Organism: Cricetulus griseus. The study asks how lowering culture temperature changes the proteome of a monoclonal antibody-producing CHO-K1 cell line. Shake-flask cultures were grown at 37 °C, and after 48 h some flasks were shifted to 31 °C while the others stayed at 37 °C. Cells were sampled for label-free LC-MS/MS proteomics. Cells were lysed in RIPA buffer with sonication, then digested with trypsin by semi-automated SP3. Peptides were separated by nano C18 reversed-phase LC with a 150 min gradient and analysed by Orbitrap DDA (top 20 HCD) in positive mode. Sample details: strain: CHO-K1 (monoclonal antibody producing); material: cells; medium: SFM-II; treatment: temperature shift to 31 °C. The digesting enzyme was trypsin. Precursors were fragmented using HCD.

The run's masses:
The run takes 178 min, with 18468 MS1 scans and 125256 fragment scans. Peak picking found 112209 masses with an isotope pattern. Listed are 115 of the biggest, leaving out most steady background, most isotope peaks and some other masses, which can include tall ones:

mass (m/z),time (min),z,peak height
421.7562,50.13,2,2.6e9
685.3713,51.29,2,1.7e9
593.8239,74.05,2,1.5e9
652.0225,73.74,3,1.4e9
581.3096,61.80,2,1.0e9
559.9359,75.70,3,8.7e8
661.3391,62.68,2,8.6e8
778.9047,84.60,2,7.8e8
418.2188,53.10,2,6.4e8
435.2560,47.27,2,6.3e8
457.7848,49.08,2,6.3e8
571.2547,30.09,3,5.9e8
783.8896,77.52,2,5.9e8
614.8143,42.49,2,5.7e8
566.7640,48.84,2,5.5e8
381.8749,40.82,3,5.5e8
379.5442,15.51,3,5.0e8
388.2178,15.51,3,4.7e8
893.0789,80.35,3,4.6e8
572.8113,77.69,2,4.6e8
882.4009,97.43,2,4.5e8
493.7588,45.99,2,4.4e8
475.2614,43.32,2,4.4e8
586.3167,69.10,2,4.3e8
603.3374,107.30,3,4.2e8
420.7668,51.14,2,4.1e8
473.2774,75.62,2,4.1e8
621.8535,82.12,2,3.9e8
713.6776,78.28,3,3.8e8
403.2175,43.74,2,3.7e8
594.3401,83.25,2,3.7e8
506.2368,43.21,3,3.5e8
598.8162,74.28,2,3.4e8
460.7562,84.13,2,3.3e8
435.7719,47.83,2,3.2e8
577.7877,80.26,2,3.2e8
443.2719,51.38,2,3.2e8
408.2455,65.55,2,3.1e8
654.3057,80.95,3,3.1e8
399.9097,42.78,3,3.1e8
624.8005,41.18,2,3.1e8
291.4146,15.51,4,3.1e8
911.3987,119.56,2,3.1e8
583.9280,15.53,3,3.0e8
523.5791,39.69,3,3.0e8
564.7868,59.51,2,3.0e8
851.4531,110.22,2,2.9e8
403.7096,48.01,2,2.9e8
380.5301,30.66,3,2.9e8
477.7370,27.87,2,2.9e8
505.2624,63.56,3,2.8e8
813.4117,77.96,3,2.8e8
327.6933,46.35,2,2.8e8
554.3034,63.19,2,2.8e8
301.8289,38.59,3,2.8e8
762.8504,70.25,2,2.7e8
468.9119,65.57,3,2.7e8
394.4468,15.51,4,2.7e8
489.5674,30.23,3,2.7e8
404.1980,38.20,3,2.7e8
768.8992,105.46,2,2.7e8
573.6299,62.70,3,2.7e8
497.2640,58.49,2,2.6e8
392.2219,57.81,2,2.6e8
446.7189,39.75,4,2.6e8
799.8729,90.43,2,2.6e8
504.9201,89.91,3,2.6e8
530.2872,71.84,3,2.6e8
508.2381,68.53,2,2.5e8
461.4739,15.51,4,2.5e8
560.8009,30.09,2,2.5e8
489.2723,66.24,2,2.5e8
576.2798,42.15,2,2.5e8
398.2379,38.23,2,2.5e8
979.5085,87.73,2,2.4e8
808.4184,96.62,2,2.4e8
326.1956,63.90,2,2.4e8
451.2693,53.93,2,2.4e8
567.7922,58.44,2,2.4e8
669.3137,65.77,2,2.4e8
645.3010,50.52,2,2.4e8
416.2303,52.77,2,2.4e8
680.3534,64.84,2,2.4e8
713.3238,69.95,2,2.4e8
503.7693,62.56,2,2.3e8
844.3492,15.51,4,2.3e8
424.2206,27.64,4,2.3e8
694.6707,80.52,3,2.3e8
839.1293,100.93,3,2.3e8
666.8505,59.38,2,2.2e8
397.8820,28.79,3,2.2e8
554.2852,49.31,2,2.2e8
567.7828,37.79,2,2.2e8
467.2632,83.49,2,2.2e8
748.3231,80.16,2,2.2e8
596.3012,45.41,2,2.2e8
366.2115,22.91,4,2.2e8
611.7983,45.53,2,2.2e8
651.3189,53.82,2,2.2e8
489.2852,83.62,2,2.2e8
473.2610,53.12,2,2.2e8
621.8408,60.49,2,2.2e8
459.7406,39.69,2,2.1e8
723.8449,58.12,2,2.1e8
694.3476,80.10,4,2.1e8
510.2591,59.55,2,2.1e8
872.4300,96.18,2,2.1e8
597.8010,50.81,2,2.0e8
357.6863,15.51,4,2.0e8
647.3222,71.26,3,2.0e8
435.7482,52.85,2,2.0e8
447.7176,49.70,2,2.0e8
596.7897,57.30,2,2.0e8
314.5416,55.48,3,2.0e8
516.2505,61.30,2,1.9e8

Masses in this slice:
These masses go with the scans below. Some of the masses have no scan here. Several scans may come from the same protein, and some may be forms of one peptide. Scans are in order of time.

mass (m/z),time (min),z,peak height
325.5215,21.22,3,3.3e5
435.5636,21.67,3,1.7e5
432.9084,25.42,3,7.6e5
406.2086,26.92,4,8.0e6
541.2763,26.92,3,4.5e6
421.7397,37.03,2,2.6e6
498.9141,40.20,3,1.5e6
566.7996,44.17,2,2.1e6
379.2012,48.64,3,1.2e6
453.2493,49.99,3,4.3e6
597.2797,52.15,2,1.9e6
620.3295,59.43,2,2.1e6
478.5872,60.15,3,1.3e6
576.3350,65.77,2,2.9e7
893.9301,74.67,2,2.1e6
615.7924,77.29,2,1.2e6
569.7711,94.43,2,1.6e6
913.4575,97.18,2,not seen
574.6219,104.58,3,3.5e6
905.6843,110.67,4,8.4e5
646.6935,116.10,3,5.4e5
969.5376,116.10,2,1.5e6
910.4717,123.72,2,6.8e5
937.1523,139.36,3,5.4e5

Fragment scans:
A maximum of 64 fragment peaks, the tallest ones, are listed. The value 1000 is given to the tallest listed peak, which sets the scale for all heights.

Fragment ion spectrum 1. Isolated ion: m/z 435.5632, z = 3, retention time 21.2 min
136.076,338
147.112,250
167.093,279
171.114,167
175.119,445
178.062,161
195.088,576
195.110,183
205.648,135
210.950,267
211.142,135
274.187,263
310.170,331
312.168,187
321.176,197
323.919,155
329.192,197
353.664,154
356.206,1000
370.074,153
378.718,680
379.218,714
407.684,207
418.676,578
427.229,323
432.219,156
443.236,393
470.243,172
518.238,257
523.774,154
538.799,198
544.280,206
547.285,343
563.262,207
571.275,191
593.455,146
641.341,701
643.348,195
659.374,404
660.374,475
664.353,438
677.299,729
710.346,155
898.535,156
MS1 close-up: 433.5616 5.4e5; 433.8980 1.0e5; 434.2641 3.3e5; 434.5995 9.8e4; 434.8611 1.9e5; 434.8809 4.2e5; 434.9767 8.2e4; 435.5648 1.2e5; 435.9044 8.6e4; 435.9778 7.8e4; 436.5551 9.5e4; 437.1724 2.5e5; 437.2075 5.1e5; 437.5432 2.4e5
Peaks accounted for: 175.119 [y1] | 312.168 [y3-NH3] | 321.176 [y6(2+)] | 329.192 [y3] | 356.206 [b3] | 443.236 [y4] | 544.280 [y5] | 641.341 [y6] | 664.353 [b6]
ID: ARQPPNPTNPGR (prob. 0.99)

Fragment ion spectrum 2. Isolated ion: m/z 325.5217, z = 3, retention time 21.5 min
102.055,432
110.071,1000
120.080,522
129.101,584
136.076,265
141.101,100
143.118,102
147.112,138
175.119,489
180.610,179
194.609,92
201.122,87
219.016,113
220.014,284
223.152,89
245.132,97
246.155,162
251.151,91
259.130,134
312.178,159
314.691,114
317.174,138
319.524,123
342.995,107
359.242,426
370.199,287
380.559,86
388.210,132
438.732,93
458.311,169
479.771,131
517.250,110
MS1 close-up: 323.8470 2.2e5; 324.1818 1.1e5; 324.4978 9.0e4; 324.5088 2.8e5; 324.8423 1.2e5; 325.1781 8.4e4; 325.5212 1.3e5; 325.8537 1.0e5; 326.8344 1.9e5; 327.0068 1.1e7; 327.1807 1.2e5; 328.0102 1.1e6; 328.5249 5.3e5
Peaks accounted for: 102.055 [Imm-E] | 110.071 [Imm-H] | 175.119 [y1] | 194.609 [b3(2+)] | 223.152 [a2] | 246.155 [y2] | 251.151 [b2] | 259.130 [b4(2+)] | 319.524 [parent-H2O(3+)] | 359.242 [y3] | 370.199 [b3-H2O] | 388.210 [b3] | 458.311 [y4] | 517.250 [b4]
ID: HLHEVLAR (prob. 0.99)

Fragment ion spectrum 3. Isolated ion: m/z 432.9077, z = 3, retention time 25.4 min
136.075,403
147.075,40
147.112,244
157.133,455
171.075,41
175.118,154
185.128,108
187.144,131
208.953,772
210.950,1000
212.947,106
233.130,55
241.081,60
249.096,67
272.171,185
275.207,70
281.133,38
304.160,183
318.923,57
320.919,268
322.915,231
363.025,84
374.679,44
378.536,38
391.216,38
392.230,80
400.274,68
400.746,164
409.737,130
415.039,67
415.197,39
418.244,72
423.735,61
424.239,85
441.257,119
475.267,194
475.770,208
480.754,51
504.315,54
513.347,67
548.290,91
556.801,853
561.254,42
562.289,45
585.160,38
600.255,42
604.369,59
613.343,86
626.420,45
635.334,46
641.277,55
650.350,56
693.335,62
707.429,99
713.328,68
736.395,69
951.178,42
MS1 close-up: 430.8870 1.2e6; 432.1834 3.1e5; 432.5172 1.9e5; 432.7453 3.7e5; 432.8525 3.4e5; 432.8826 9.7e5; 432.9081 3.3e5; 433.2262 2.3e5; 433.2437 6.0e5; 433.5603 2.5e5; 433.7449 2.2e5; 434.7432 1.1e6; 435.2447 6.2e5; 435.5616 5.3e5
Peaks accounted for: 136.075 [Imm-Y] | 157.133 [a2] | 175.118 [y1] | 185.128 [b2] | 272.171 [y2] | 409.737 [y7-NH3(2+)] | 418.244 [y7(2+)] | 475.267 [y8(2+)] | 475.770 [y8(2+) M+1] | 513.347 [y4] | 548.290 [y9-NH3(2+)] | 556.801 [y9(2+)] | 613.343 [y10(2+)] | 707.429 [y6]
ID: ALYNQGHIKPR (prob. 0.99)

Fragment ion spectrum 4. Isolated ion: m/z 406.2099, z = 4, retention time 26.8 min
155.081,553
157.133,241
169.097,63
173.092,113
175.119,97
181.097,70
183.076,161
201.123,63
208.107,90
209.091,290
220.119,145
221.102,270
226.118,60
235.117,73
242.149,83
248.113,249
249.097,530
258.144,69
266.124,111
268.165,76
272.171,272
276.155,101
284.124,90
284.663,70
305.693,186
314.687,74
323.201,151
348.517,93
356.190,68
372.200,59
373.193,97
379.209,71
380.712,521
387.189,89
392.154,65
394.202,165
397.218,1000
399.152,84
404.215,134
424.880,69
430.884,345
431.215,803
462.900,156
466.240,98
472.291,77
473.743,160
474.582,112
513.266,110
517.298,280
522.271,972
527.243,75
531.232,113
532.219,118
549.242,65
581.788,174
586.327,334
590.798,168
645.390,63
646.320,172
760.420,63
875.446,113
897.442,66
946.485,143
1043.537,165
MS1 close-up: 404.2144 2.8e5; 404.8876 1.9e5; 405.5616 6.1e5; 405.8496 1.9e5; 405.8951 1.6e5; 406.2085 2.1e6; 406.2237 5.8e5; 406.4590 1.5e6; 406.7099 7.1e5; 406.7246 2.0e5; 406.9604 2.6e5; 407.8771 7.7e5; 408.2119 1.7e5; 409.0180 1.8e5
Peaks accounted for: 173.092 [a2] | 183.076 [b2-H2O] | 258.144 [y2-H2O] | 276.155 [y2] | 284.124 [int PAD] | 314.687 [y5-NH3(2+)] | 323.201 [y5(2+)] | 348.517 [y9(3+)] | 356.190 [y12(4+)] | 372.200 [y6-NH3(2+)] | 379.209 [int IQH] | 380.712 [y6(2+)] | 387.189 [y3-NH3] | 394.202 [y10(3+)] | 399.152 [int PADD] | 404.215 [y3] | 473.743 [y8(2+)] | 474.582 [y12(3+)] | 513.266 [y9-H2O(2+)] | 517.298 [y4] | 522.271 [y9(2+)] | 527.243 [int PADDK] | 581.788 [y10-H2O(2+)] | 590.798 [y10(2+)] | 645.390 [y5] | 646.320 [y11-NH3(2+)] | 760.420 [y6] | 875.446 [y7] | 946.485 [y8] | 1043.537 [y9]
ID: EAIQHPADDKLQEK (prob. 0.99)

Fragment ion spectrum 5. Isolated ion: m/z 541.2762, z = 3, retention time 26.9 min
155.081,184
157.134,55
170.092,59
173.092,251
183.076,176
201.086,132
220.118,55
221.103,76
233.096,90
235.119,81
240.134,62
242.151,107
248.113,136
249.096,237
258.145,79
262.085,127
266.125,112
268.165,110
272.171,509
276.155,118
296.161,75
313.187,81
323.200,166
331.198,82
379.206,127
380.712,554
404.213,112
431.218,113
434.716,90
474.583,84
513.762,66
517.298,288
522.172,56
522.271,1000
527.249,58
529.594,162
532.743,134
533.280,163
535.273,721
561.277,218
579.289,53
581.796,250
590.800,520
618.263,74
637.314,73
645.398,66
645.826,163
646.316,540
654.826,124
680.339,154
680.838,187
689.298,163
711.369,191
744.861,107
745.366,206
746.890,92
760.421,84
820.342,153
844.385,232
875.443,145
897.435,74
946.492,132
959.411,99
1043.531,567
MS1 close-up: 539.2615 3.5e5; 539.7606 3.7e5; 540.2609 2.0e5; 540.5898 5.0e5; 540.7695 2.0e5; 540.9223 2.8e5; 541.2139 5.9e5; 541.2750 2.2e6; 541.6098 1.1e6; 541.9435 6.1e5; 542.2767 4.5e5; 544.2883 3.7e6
Same neutral mass as scan 4, at another charge and at about the same time. Shared peaks include that scan's y6, y6(2+), y7, y8, y9, y9(2+), y10(2+) and y12(3+).
Peaks accounted for: 173.092 [a2] | 183.076 [b2-H2O] | 201.086 [b2] | 235.119 [int HP] | 242.151 [int IQ] | 258.145 [y2-H2O] | 266.125 [int QH] | 276.155 [y2] | 296.161 [b3-H2O] | 313.187 [int AIQ] | 323.200 [y5(2+)] | 379.206 [int IQH] | 380.712 [y6(2+)] | 404.213 [y3] | 474.583 [y12(3+)] | 513.762 [y9-NH3(2+)] | 517.298 [y4] | 522.271 [y9(2+)] | 535.273 [parent-H2O(3+)] | 561.277 [b5-H2O] | 579.289 [b5] | 581.796 [y10-H2O(2+)] | 590.800 [y10(2+)] | 645.398 [y5] | 645.826 [y11-H2O(2+)] | 646.316 [y11-NH3(2+)] | 654.826 [y11(2+)] | 711.369 [y12(2+)] | 746.890 [y13(2+)] | 760.421 [y6] | 844.385 [b8-H2O] | 875.443 [y7] | 946.492 [y8] | 959.411 [b9-H2O] | 1043.531 [y9]
ID: EAIQHPADDKLQEK (prob. 0.99)

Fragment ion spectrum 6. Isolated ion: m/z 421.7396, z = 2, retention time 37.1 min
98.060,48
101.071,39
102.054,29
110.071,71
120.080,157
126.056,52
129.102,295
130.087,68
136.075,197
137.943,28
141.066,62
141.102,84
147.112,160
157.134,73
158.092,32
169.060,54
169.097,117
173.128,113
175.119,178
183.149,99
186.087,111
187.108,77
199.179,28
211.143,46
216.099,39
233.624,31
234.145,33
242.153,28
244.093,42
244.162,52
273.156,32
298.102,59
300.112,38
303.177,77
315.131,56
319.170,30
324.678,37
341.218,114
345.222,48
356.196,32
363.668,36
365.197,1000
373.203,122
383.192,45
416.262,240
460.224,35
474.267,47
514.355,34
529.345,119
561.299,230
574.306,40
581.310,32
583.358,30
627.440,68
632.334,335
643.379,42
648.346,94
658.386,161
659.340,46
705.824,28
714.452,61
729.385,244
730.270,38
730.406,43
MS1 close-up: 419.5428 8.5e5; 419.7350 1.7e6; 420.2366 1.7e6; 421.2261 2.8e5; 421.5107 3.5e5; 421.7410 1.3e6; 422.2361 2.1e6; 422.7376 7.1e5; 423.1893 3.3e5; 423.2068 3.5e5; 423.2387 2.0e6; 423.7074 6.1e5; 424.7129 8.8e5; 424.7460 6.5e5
Peaks accounted for: 102.054 [Imm-E] | 158.092 [y1-NH3] | 175.119 [y1] | 183.149 [a2] | 211.143 [b2] | 345.222 [y3] | 356.196 [y7-H2O(2+)] | 365.197 [y7(2+)] | 474.267 [y4] | 561.299 [y5] | 632.334 [y6] | 729.385 [y7]
ID: LPASEGLR (prob. 0.99)
Probably mixed in: ANELLQR, 2+, precursor 422.24. Ions: 186.087 [b2] | 303.177 [y2] | 315.131 [b3] | 416.262 [y3] | 529.345 [y4] | 658.386 [y5]

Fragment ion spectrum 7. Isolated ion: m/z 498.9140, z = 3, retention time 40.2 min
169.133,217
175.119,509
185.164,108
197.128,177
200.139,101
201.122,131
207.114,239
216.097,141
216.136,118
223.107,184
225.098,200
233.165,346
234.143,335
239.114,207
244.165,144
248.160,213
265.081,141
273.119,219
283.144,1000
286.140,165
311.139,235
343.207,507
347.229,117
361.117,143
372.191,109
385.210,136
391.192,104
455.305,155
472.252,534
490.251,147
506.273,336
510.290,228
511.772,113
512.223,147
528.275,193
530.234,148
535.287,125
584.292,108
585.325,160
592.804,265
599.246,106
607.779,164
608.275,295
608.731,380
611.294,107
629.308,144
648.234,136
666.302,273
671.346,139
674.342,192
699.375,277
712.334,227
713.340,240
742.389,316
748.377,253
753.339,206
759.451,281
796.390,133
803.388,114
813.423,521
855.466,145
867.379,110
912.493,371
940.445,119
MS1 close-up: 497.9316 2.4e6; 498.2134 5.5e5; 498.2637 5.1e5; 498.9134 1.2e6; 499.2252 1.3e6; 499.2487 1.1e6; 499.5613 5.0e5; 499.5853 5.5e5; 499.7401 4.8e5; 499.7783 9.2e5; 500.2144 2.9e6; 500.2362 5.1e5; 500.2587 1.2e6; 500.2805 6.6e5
Peaks accounted for: 248.160 [y2] | 273.119 [int GSQ] | 283.144 [a2] | 311.139 [b2] | 472.252 [y4] | 511.772 [y9-H2O(2+)] | 584.292 [y11-NH3(2+)] | 592.804 [y11(2+)] | 666.302 [b12-NH3(2+)] | 674.342 [y12(2+)] | 699.375 [y6] | 796.390 [y7-NH3] | 813.423 [y7] | 912.493 [y8]
ID: FYGSQVNNISHTK (prob. 0.99)
Probably mixed in: GHTSFVNSC[Carbamidomethyl]YPAR, 3+, precursor 499.23. Ions: 175.119 [y1] | 343.207 [y3] | 506.273 [y4] | 530.234 [b5] | 629.308 [b6] | 753.339 [y6] | 867.379 [y7]

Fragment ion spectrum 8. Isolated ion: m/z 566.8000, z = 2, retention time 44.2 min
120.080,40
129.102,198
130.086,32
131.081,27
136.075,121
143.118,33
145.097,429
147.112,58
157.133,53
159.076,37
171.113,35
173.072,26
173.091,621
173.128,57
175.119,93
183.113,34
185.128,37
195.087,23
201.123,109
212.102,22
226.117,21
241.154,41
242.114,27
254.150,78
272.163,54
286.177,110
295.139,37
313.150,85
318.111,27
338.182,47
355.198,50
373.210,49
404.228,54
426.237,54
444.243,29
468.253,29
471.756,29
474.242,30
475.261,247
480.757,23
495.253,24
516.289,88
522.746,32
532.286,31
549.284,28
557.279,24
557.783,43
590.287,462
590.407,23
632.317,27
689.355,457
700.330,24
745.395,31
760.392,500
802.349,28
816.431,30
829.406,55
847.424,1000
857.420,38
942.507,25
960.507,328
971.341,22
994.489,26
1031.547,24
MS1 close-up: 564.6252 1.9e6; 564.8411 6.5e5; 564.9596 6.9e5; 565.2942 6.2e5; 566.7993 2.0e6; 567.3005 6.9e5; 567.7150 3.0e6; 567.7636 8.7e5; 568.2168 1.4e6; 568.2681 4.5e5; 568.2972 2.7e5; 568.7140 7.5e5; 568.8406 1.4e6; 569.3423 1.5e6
Peaks accounted for: 131.081 [int SA-CO] | 143.118 [int AV-CO] | 145.097 [a2] | 157.133 [int AL-CO] | 159.076 [int SA] | 171.113 [int AV] | 173.091 [b2] | 173.128 [int LS-CO] | 175.119 [y1] | 183.113 [int LS-H2O] | 185.128 [int AL] | 201.123 [int LS] | 286.177 [b3] | 355.198 [b4-H2O] | 373.210 [b4] | 404.228 [y3] | 426.237 [b5-H2O] | 444.243 [b5] | 471.756 [y9-H2O(2+)] | 475.261 [y4] | 480.757 [y9(2+)] | 590.287 [y5] | 689.355 [y6] | 760.392 [y7] | 829.406 [y8-H2O] | 847.424 [y8] | 960.507 [y9] | 1031.547 [y10]
ID: TALSAVDATQR (prob. 0.99)

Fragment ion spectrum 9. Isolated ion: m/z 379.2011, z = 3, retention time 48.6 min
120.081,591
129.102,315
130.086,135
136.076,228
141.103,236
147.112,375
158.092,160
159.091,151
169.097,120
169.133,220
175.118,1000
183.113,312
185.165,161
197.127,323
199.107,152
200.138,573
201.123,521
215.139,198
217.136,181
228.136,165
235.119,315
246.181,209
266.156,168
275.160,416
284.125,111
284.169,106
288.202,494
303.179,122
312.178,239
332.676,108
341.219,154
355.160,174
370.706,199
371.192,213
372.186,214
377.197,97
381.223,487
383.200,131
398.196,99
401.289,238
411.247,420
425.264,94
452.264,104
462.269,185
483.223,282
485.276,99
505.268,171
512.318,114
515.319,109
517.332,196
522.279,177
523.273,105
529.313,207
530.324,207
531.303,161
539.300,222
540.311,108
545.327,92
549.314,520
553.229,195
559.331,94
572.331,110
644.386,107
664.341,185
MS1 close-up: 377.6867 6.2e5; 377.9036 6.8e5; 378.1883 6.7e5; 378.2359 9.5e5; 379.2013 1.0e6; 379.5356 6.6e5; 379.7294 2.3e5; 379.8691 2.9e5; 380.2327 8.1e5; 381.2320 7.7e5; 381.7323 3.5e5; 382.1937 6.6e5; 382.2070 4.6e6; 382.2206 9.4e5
Peaks accounted for: 129.102 [y1-H2O] | 130.086 [y1-NH3] | 147.112 [y1] | 200.138 [a2] | 228.136 [b2] | 275.160 [y5(2+)] | 284.125 [int DPA] | 284.169 [y2] | 332.676 [y6(2+)] | 341.219 [b3] | 381.223 [y3] | 398.196 [y7(2+)] | 452.264 [y4] | 549.314 [y5] | 664.341 [y6]
ID: NLLMDPAPHK (prob. 0.99)

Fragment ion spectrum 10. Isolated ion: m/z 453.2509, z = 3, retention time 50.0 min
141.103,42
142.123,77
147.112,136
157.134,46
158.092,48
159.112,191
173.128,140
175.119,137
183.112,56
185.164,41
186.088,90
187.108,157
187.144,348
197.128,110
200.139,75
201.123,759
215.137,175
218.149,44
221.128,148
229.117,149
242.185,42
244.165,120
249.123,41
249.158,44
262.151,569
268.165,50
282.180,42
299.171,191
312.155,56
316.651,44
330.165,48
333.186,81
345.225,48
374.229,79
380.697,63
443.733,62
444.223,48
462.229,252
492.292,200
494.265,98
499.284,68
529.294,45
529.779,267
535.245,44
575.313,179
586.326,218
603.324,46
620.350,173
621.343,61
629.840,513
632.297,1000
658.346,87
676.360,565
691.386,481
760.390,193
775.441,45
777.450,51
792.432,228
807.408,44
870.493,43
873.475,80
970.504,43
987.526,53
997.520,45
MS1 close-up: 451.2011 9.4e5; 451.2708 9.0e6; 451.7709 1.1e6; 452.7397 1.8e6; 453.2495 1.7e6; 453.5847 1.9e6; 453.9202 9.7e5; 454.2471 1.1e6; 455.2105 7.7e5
Peaks accounted for: 158.092 [y1-NH3] | 159.112 [a2] | 175.119 [y1] | 187.108 [b2] | 262.151 [y2] | 282.180 [b3-H2O] | 299.171 [int LAN] | 316.651 [y6(2+)] | 380.697 [y7(2+)] | 494.265 [y9(2+)] | 529.779 [y10(2+)] | 535.245 [y5] | 586.326 [y11(2+)] | 629.840 [y12(2+)] | 632.297 [y6] | 760.390 [y7] | 873.475 [y8] | 970.504 [y9-NH3] | 987.526 [y9]
ID: VSLANLKPSADSR (prob. 0.99)
Probably mixed in: DITLEASR, 2+, precursor 452.74. Ions: 229.117 [b2] | 330.165 [b3] | 333.186 [y3] | 462.229 [y4] | 575.313 [y5] | 676.360 [y6]

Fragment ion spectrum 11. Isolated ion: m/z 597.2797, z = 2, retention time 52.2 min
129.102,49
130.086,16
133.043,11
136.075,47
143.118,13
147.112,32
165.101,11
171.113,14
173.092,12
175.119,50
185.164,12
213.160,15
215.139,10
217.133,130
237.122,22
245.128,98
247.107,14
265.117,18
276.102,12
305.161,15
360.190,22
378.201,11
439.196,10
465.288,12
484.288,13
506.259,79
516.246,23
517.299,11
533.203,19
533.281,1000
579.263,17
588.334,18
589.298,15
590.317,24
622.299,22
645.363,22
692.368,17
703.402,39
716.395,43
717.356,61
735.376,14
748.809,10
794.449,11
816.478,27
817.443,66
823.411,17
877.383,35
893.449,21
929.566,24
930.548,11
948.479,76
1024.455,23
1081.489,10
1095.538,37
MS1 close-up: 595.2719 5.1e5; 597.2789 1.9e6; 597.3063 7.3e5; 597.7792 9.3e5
Peaks accounted for: 133.043 [Imm-C(cam)] | 175.119 [y1] | 245.128 [y2-NH3] | 622.299 [y5] | 735.376 [y6] | 893.449 [y8]
ID: NGESALSC[Carbamidomethyl]LSR (prob. 0.90)
Probably mixed in: VAFC[Carbamidomethyl]GAVEEGR, 2+, precursor 597.78. Ions: 171.113 [b2] | 589.298 [y5] | 717.356 [y7] | 877.383 [y8] | 1024.455 [y9]

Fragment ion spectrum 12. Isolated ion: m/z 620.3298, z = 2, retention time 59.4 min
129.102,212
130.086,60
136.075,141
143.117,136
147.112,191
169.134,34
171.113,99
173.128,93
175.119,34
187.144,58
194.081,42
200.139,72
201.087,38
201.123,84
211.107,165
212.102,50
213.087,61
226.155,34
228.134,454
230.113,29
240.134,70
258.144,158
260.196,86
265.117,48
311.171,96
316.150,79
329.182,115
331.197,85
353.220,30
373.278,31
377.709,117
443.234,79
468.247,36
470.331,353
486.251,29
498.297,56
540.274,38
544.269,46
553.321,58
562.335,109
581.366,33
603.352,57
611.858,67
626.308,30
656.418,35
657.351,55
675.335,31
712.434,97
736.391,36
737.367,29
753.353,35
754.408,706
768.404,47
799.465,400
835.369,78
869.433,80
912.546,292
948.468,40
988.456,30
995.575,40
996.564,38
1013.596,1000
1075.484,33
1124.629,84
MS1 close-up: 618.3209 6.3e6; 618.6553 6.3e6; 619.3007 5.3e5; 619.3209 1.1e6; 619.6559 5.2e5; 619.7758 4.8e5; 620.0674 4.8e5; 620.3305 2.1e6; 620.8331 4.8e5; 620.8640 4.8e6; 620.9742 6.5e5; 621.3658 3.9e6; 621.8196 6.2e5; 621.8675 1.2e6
Peaks accounted for: 129.102 [y1-H2O] | 130.086 [y1-NH3] | 143.117 [a2] | 147.112 [y1] | 171.113 [b2] | 240.134 [b3-H2O] | 258.144 [b3] | 316.150 [int SLD] | 329.182 [y6(2+)] | 331.197 [y3] | 353.220 [b4-H2O] | 377.709 [y7(2+)] | 468.247 [b5-H2O] | 486.251 [b5] | 657.351 [y6] | 736.391 [y7-H2O] | 754.408 [y7] | 869.433 [y8]
ID: GLSLDPPTQPSK (prob. 0.99)
Probably mixed in: VQTLSNQPLLK, 2+, precursor 620.86. Ions: 228.134 [b2] | 260.196 [y2] | 373.278 [y3] | 470.331 [y4] | 712.434 [y6] | 799.465 [y7] | 912.546 [y8] | 1013.596 [y9]

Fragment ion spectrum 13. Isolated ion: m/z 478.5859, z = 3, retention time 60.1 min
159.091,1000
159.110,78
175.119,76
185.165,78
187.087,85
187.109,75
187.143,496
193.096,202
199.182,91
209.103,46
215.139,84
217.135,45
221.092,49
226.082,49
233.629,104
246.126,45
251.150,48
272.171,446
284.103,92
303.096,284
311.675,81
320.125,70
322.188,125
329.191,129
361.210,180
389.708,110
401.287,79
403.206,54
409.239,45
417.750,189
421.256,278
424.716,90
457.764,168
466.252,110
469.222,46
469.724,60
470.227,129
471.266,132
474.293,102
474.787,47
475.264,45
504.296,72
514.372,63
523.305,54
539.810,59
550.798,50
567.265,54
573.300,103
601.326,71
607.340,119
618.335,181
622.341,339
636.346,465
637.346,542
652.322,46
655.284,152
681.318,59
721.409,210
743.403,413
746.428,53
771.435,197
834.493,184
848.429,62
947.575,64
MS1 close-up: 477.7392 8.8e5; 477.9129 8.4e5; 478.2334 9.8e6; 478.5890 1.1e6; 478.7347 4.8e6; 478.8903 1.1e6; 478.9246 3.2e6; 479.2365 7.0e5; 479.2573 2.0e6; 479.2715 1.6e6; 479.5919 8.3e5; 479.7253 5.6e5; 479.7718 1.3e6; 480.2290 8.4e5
Peaks accounted for: 175.119 [y1] | 193.096 [a2] | 221.092 [b2] | 409.239 [y7(2+)] | 457.764 [y8(2+)] | 471.266 [y4] | 550.798 [y10(2+)] | 607.340 [y11(2+)] | 618.335 [y5] | 746.428 [y6]
ID: GYLADPAKFPQAR (prob. 0.90)
Probably mixed in: AGNNMLLVGVHGPR, 3+, precursor 478.92. Ions: 272.171 [y2] | 329.191 [y3] | 466.252 [y4] | 622.341 [y6] | 721.409 [y7] | 834.493 [y8] | 947.575 [y9]

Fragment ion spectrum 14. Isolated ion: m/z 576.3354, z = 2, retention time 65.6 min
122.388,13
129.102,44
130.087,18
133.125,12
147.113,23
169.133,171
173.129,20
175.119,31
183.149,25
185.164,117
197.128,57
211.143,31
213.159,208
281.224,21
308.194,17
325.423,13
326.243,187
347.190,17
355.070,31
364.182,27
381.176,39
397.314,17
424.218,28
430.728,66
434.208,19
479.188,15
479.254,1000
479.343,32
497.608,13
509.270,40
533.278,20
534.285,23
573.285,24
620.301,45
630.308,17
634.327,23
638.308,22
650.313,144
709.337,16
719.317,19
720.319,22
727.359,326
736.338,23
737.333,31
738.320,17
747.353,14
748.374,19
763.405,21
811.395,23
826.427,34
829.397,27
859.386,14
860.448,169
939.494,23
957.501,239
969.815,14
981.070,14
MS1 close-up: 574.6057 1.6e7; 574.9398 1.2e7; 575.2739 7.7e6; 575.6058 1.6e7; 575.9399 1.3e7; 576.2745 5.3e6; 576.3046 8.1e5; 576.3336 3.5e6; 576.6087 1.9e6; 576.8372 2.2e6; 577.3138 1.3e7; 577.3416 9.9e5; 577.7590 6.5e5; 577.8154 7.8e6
Peaks accounted for: 185.164 [a2] | 213.159 [b2] | 326.243 [b3] | 347.190 [y3] | 364.182 [y7(2+)] | 381.176 [int PGPE] | 509.270 [int PGPEK] | 573.285 [y5] | 630.308 [y6] | 638.308 [int PGPEKE] | 727.359 [y7] | 826.427 [y8]
ID: VLLVPGPEKEA (prob. 0.99)

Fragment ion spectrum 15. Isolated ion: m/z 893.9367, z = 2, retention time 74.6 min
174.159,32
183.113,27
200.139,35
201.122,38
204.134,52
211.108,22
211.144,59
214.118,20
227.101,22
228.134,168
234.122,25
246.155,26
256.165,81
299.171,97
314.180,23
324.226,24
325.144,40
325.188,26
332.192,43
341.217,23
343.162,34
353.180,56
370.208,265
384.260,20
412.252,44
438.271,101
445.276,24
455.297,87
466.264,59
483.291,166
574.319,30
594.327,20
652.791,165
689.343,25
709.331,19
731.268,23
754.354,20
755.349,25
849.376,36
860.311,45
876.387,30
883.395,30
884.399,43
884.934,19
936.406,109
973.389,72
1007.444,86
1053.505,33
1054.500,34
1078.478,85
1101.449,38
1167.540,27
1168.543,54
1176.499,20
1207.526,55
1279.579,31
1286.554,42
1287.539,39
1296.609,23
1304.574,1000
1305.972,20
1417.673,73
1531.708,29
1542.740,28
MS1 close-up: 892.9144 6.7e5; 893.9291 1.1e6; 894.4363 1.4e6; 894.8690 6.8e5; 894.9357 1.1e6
Peaks accounted for: 200.139 [int LN-CO] | 204.134 [y2] | 211.144 [int LP] | 227.101 [int PE] | 228.134 [int LN] | 256.165 [b3] | 299.171 [int ALN] | 314.180 [y3-H2O] | 325.188 [int NLP] | 332.192 [y3] | 341.217 [int LNL] | 353.180 [b4-NH3] | 370.208 [b4] | 412.252 [int ALNL] | 438.271 [int LNLP] | 445.276 [y4] | 455.297 [a5] | 466.264 [b5-NH3] | 483.291 [b5] | 574.319 [y5] | 652.791 [y12(2+)] | 689.343 [y6] | 709.331 [y13(2+)] | 849.376 [y7] | 884.934 [parent-H2O(2+)] | 936.406 [y8] | 1007.444 [y9] | 1078.478 [y10] | 1207.526 [y11] | 1286.554 [y12-H2O] | 1287.539 [y12-NH3] | 1304.574 [y12] | 1531.708 [y14]
ID: AALNLPEAASC[Carbamidomethyl]DEIQGK (prob. 0.99)

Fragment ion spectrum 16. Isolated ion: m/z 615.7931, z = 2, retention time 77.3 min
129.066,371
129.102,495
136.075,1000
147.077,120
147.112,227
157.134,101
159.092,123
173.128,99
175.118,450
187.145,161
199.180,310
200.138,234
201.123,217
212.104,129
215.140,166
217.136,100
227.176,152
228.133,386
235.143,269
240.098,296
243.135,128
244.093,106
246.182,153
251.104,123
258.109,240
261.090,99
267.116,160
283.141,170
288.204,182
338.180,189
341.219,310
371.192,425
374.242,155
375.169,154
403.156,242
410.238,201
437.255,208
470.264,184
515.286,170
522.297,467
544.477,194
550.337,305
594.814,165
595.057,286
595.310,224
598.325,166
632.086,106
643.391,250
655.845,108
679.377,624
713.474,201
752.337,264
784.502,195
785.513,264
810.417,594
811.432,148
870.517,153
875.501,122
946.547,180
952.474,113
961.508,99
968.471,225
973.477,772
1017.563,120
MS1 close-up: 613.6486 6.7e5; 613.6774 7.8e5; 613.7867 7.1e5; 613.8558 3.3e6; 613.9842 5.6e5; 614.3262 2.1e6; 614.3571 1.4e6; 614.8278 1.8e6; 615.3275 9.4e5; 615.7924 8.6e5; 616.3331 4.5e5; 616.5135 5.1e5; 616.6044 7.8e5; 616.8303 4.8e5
Peaks accounted for: 136.075 [Imm-Y] | 175.118 [y1] | 240.098 [b2-H2O] | 258.109 [b2] | 338.180 [y2] | 403.156 [b3-H2O] | 437.255 [y3] | 550.337 [y4] | 679.377 [y5] | 810.417 [y6] | 973.477 [y7]
ID: EQYMELVYR (prob. 0.99)

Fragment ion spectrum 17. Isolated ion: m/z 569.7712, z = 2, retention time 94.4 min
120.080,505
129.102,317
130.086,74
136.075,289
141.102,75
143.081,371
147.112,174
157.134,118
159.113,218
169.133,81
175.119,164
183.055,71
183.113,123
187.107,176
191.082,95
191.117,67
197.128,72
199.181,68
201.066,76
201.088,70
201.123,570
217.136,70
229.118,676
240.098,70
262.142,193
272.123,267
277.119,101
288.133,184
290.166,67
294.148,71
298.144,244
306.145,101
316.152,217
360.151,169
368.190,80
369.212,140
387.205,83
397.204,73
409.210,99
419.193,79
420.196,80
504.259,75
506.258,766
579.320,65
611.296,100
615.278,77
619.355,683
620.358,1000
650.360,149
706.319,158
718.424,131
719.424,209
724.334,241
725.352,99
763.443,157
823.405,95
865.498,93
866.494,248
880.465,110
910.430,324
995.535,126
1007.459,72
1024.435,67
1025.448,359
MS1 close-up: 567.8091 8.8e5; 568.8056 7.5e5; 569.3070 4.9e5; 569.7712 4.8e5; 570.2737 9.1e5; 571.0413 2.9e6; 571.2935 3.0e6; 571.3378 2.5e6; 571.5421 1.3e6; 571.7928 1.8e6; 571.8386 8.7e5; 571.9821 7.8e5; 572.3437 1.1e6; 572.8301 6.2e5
Peaks accounted for: 120.080 [Imm-F] | 129.102 [y1-H2O] | 130.086 [y1-NH3] | 147.112 [y1] | 159.113 [int SV-CO] | 187.107 [int SV] | 201.123 [a2] | 229.118 [b2] | 262.142 [y2] | 298.144 [b3-H2O] | 316.152 [b3] | 397.204 [b4-H2O] | 409.210 [y3] | 506.258 [y4] | 615.278 [b5-H2O] | 706.319 [y5-H2O] | 724.334 [y5] | 823.405 [y6] | 910.430 [y7] | 1007.459 [y8-H2O] | 1025.448 [y8]
ID: IDSVW[Dioxidation]PFDK (prob. 0.90)

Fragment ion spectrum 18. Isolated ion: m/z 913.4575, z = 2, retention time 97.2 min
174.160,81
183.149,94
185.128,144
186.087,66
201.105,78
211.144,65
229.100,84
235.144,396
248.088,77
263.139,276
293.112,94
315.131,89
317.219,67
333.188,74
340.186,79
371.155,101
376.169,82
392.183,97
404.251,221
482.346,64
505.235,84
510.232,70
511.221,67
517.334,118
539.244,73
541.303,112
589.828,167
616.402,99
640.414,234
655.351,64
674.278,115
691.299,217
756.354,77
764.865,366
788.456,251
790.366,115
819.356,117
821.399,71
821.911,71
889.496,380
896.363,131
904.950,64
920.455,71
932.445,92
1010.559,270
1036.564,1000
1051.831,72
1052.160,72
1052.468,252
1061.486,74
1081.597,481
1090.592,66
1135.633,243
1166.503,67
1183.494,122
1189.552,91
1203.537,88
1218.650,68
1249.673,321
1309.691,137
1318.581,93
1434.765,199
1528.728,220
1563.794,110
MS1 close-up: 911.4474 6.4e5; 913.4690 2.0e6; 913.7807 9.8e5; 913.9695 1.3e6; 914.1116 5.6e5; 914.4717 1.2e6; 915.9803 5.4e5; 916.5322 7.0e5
Peaks accounted for: 186.087 [int GQ] | 235.144 [a2] | 263.139 [b2] | 293.112 [int YE] | 315.131 [int EGQ] | 317.219 [y3] | 392.183 [b3] | 404.251 [y4] | 517.334 [y5] | 616.402 [y6] | 674.278 [b6-NH3] | 691.299 [b6] | 788.456 [y8] | 790.366 [b7] | 889.496 [y9] | 904.950 [parent-NH3(2+)] | 1036.564 [y10] | 1135.633 [y11] | 1249.673 [y12] | 1434.765 [y14] | 1563.794 [y15]
ID: VYEGQNVFTGDVISGLK (prob. 0.90)

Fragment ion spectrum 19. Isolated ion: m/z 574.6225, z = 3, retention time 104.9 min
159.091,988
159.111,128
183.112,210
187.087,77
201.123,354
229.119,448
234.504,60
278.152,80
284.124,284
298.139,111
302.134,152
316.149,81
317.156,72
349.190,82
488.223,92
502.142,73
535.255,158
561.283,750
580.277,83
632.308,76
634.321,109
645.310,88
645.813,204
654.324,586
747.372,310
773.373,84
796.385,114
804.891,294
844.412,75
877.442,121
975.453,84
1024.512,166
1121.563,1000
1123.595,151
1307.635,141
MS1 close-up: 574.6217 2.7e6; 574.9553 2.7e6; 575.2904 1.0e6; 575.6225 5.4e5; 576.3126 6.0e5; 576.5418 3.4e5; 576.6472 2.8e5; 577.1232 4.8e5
Compared with scan 17, the neutral mass is about 583.32 Da heavier. The peaks in common include scan 17's b2 and b3. Shifted by that mass: that scan's y5 to 1307.635 (y11 here).
Peaks accounted for: 159.091 [Imm-W] | 201.123 [a2] | 229.119 [b2] | 278.152 [y2] | 284.124 [int DSV-H2O] | 298.139 [b3-H2O] | 302.134 [int DSV] | 316.149 [b3] | 349.190 [y3] | 535.255 [y5] | 561.283 [y10(2+)] | 634.321 [y6] | 645.310 [y11-H2O(2+)] | 645.813 [y11-NH3(2+)] | 654.324 [y11(2+)] | 747.372 [y13(2+)] | 796.385 [y14-NH3(2+)] | 804.891 [y14(2+)] | 877.442 [y8] | 1024.512 [y9] | 1121.563 [y10] | 1307.635 [y11]
ID: IDSVWPFDKVADAMK (prob. 0.99)

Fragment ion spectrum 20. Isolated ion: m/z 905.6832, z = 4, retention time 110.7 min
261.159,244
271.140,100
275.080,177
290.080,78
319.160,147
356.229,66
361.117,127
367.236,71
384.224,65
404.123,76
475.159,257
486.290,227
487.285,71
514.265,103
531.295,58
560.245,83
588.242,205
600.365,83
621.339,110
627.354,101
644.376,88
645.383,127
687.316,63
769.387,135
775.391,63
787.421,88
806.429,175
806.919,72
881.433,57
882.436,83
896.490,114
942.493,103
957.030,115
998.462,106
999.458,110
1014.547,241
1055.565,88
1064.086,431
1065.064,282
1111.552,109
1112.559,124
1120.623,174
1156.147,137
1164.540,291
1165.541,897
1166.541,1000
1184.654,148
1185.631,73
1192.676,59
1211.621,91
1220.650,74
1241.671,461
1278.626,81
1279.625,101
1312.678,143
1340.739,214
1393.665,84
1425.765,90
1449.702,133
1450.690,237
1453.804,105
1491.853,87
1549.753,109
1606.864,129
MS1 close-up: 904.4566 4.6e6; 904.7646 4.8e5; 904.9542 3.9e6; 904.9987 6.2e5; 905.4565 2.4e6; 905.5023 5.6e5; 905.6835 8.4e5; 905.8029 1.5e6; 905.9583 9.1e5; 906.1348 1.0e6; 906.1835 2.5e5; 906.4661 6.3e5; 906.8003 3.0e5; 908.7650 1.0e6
Peaks accounted for: 486.290 [y4] | 942.493 [y8] | 1055.565 [y9]
ID: ADIGTPSNFQHIGHVGWDPNTGFDLNNLDPELK with an M+1 precursor (prob. 0.45) or ADIGTPSNFQHIGHVGWDPN[Deamidated]TGFDLNNLDPELK (prob. 0.05) or ADIGTPSN[Deamidated]FQHIGHVGWDPNTGFDLNNLDPELK (prob. 0.05)

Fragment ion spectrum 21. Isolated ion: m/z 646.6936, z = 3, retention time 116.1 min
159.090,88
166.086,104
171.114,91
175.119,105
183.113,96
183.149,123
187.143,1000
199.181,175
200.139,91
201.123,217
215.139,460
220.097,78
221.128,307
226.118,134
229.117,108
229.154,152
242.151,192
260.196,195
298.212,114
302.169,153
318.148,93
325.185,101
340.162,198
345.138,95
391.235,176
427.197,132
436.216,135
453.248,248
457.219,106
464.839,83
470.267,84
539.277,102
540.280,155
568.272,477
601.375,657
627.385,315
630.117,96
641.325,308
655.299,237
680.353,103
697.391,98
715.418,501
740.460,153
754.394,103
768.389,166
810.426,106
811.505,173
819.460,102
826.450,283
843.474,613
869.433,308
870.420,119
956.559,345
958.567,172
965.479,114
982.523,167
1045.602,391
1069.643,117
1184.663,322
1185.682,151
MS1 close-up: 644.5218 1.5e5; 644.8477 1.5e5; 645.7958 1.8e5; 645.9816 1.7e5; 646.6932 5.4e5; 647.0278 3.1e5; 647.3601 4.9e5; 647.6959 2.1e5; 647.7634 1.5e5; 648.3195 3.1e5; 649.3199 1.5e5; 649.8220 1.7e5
Peaks accounted for: 183.113 [int IS-H2O] | 187.143 [a2] | 201.123 [int IS] | 215.139 [b2] | 226.118 [int PQ] | 229.117 [int ID] | 242.151 [int LQ] | 260.196 [y2] | 302.169 [b3] | 325.185 [int NPL] | 340.162 [int PQN] | 391.235 [y3] | 453.248 [int PQNI] | 470.267 [y8-NH3(2+)] | 568.272 [int PQNID] | 601.375 [y5] | 641.325 [b6] | 697.391 [y12-H2O(2+)] | 715.418 [y6] | 826.450 [y7-NH3] | 843.474 [y7] | 869.433 [b8] | 956.559 [y8] | 965.479 [b9-NH3] | 982.523 [b9] | 1069.643 [y9] | 1184.663 [y10]
ID: TISPQNIDILQNPLMIK (prob. 0.99)

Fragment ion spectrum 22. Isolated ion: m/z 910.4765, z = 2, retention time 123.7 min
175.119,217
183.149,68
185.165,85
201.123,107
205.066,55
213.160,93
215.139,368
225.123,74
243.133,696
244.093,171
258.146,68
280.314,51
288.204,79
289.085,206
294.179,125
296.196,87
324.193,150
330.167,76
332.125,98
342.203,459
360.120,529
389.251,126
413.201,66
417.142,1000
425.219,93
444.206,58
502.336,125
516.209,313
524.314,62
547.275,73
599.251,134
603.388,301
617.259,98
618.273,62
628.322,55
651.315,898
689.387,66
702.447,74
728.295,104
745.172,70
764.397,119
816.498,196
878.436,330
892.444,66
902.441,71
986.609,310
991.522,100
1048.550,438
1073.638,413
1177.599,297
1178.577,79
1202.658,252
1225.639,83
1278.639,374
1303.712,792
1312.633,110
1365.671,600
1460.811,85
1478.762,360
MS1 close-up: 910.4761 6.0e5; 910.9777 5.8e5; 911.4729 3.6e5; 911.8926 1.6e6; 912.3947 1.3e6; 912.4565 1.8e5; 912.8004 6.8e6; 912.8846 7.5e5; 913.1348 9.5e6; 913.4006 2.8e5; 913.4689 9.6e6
Peaks accounted for: 185.165 [int LV-CO] | 201.123 [int LS] | 213.160 [int LV] | 215.139 [a2] | 225.123 [b2-H2O] | 243.133 [b2] | 294.179 [y2] | 324.193 [b3-H2O] | 342.203 [b3] | 425.219 [y3] | 524.314 [b5-H2O] | 651.315 [y5] | 764.397 [y6] | 878.436 [y7] | 991.522 [y8] | 1048.550 [y9] | 1177.599 [y10] | 1278.639 [y11] | 1365.671 [y12] | 1478.762 [y13]
ID: ELVLSTEGINLPEMFK (prob. 0.99)

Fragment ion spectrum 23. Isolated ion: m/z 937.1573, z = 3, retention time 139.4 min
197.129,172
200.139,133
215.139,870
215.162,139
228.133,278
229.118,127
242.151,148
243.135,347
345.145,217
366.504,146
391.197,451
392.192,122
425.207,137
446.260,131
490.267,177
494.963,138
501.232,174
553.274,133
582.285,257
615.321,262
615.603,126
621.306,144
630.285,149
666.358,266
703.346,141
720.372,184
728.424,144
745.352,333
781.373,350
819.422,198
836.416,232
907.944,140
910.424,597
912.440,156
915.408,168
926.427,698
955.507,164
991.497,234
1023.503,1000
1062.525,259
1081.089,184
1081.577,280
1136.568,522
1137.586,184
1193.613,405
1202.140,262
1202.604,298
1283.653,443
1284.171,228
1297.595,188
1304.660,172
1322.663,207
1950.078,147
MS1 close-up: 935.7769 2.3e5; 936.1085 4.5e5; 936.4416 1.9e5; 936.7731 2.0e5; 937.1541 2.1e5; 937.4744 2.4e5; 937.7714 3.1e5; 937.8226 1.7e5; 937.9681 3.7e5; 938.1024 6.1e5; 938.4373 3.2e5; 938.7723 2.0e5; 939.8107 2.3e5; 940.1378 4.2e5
Peaks accounted for: 200.139 [int QV-CO] | 215.139 [a2] | 228.133 [int QV] | 229.118 [int DL] | 242.151 [int LQ] | 243.135 [b2] | 391.197 [y6(2+)] | 425.207 [y3] | 553.274 [y4] | 630.285 [b5-H2O] | 666.358 [y5] | 781.373 [y6] | 910.424 [y7] | 1023.503 [y8] | 1081.089 [y19(2+)] | 1193.613 [y10] | 1202.140 [y21(2+)] | 1283.653 [y22(2+)] | 1304.660 [y11-H2O] | 1322.663 [y11]
ID: EIYNQVNVVLKDAEGILEDLQSYR with an M+1 precursor (prob. 0.90)

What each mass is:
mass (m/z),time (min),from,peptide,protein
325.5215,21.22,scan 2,HLHEVLAR,Polr1a
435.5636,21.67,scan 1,ARQPPNPTNPGR,Microtubule-associated protein 1S (A0A061IMC6)
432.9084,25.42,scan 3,ALYNQGHIKPR,Synaptic vesicle membrane protein VAT-1 homolog (A0A8C2LCW7)
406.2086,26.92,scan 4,EAIQHPADDKLQEK,CYFIP-related Rac1 interactor B isoform X4 (A0A8C2LHM1)
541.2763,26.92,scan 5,EAIQHPADDKLQEK,CYFIP-related Rac1 interactor B isoform X4 (A0A8C2LHM1)
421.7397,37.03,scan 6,LPASEGLR,Microtubule-associated protein 1S (A0A061IMC6)
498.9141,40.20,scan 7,FYGSQVNNISHTK,Actin nucleation-promoting factor WASL (A0A061IJY1)
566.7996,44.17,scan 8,TALSAVDATQR,Polr1a
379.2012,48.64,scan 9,NLLMDPAPHK,Microtubule-associated protein 1S (A0A061IMC6)
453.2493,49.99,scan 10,VSLANLKPSADSR,Mrpl15
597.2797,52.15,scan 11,NGESALSC[Carbamidomethyl]LSR,Ddx24
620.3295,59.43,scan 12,GLSLDPPTQPSK,Mvb12a
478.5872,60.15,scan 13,GYLADPAKFPQAR,Mrpl15
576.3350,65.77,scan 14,VLLVPGPEKEA,Synaptic vesicle membrane protein VAT-1 homolog (A0A8C2LCW7)
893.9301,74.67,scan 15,AALNLPEAASC[Carbamidomethyl]DEIQGK,Polr1a
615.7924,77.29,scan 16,EQYMELVYR,Polr1a
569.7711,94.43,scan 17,IDSVW[Dioxidation]PFDK,Synaptic vesicle membrane protein VAT-1 homolog (A0A8C2LCW7)
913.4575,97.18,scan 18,VYEGQNVFTGDVISGLK,Naga
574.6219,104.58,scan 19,IDSVWPFDKVADAMK,Synaptic vesicle membrane protein VAT-1 homolog (A0A8C2LCW7)
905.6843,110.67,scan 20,ADIGTPSNFQHIGHVGWDPNTGFDLNNLDPELK with an M+1 precursor (only a guess),"Actin nucleation-promoting factor WASL (A0A061IJY1), if the peptide is right"
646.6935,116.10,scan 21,TISPQNIDILQNPLMIK,Naga
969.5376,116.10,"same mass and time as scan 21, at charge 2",TISPQNIDILQNPLMIK,Naga
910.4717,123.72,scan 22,ELVLSTEGINLPEMFK,Polr1a
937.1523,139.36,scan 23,EIYNQVNVVLKDAEGILEDLQSYR with an M+1 precursor,CYFIP-related Rac1 interactor B isoform X4 (A0A8C2LHM1)

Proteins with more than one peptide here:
- Scans 1, 6 and 9: 3 peptides of Microtubule-associated protein 1S (H671_1g2639, A0A061IMC6). These scans cover residues 124-133, 212-219 and 788-799 of its 996 residues.
- Scans 2, 8, 15, 16 and 22: 5 peptides of DNA-directed RNA polymerase subunit (Polr1a, A0A9J7GIK1). These scans cover residues 512-522, 658-666, 836-852, 1059-1066 and 1573-1588 of its 1718 residues.
- Scans 3, 14, 17 and 19: 4 peptides of Synaptic vesicle membrane protein VAT-1 homolog (A0A8C2LCW7). These scans cover residues 360-385 and 396-406 of its 406 residues.
- Scans 4, 5 and 23: 2 peptides of CYFIP-related Rac1 interactor B isoform X4 (LOC103162975, A0A8C2LHM1). These scans cover residues 34-57 and 65-78 of its 324 residues.
- Scans 10 and 13: 2 peptides of Large ribosomal subunit protein uL15m (Mrpl15, A0A3L7I9A7). These scans cover residues 23-35 and 222-234 of its 297 residues.
- Scans 18 and 21: 2 peptides of Alpha-galactosidase (Naga, G3I0F7). These scans cover residues 288-304 and 365-381 of its 415 residues.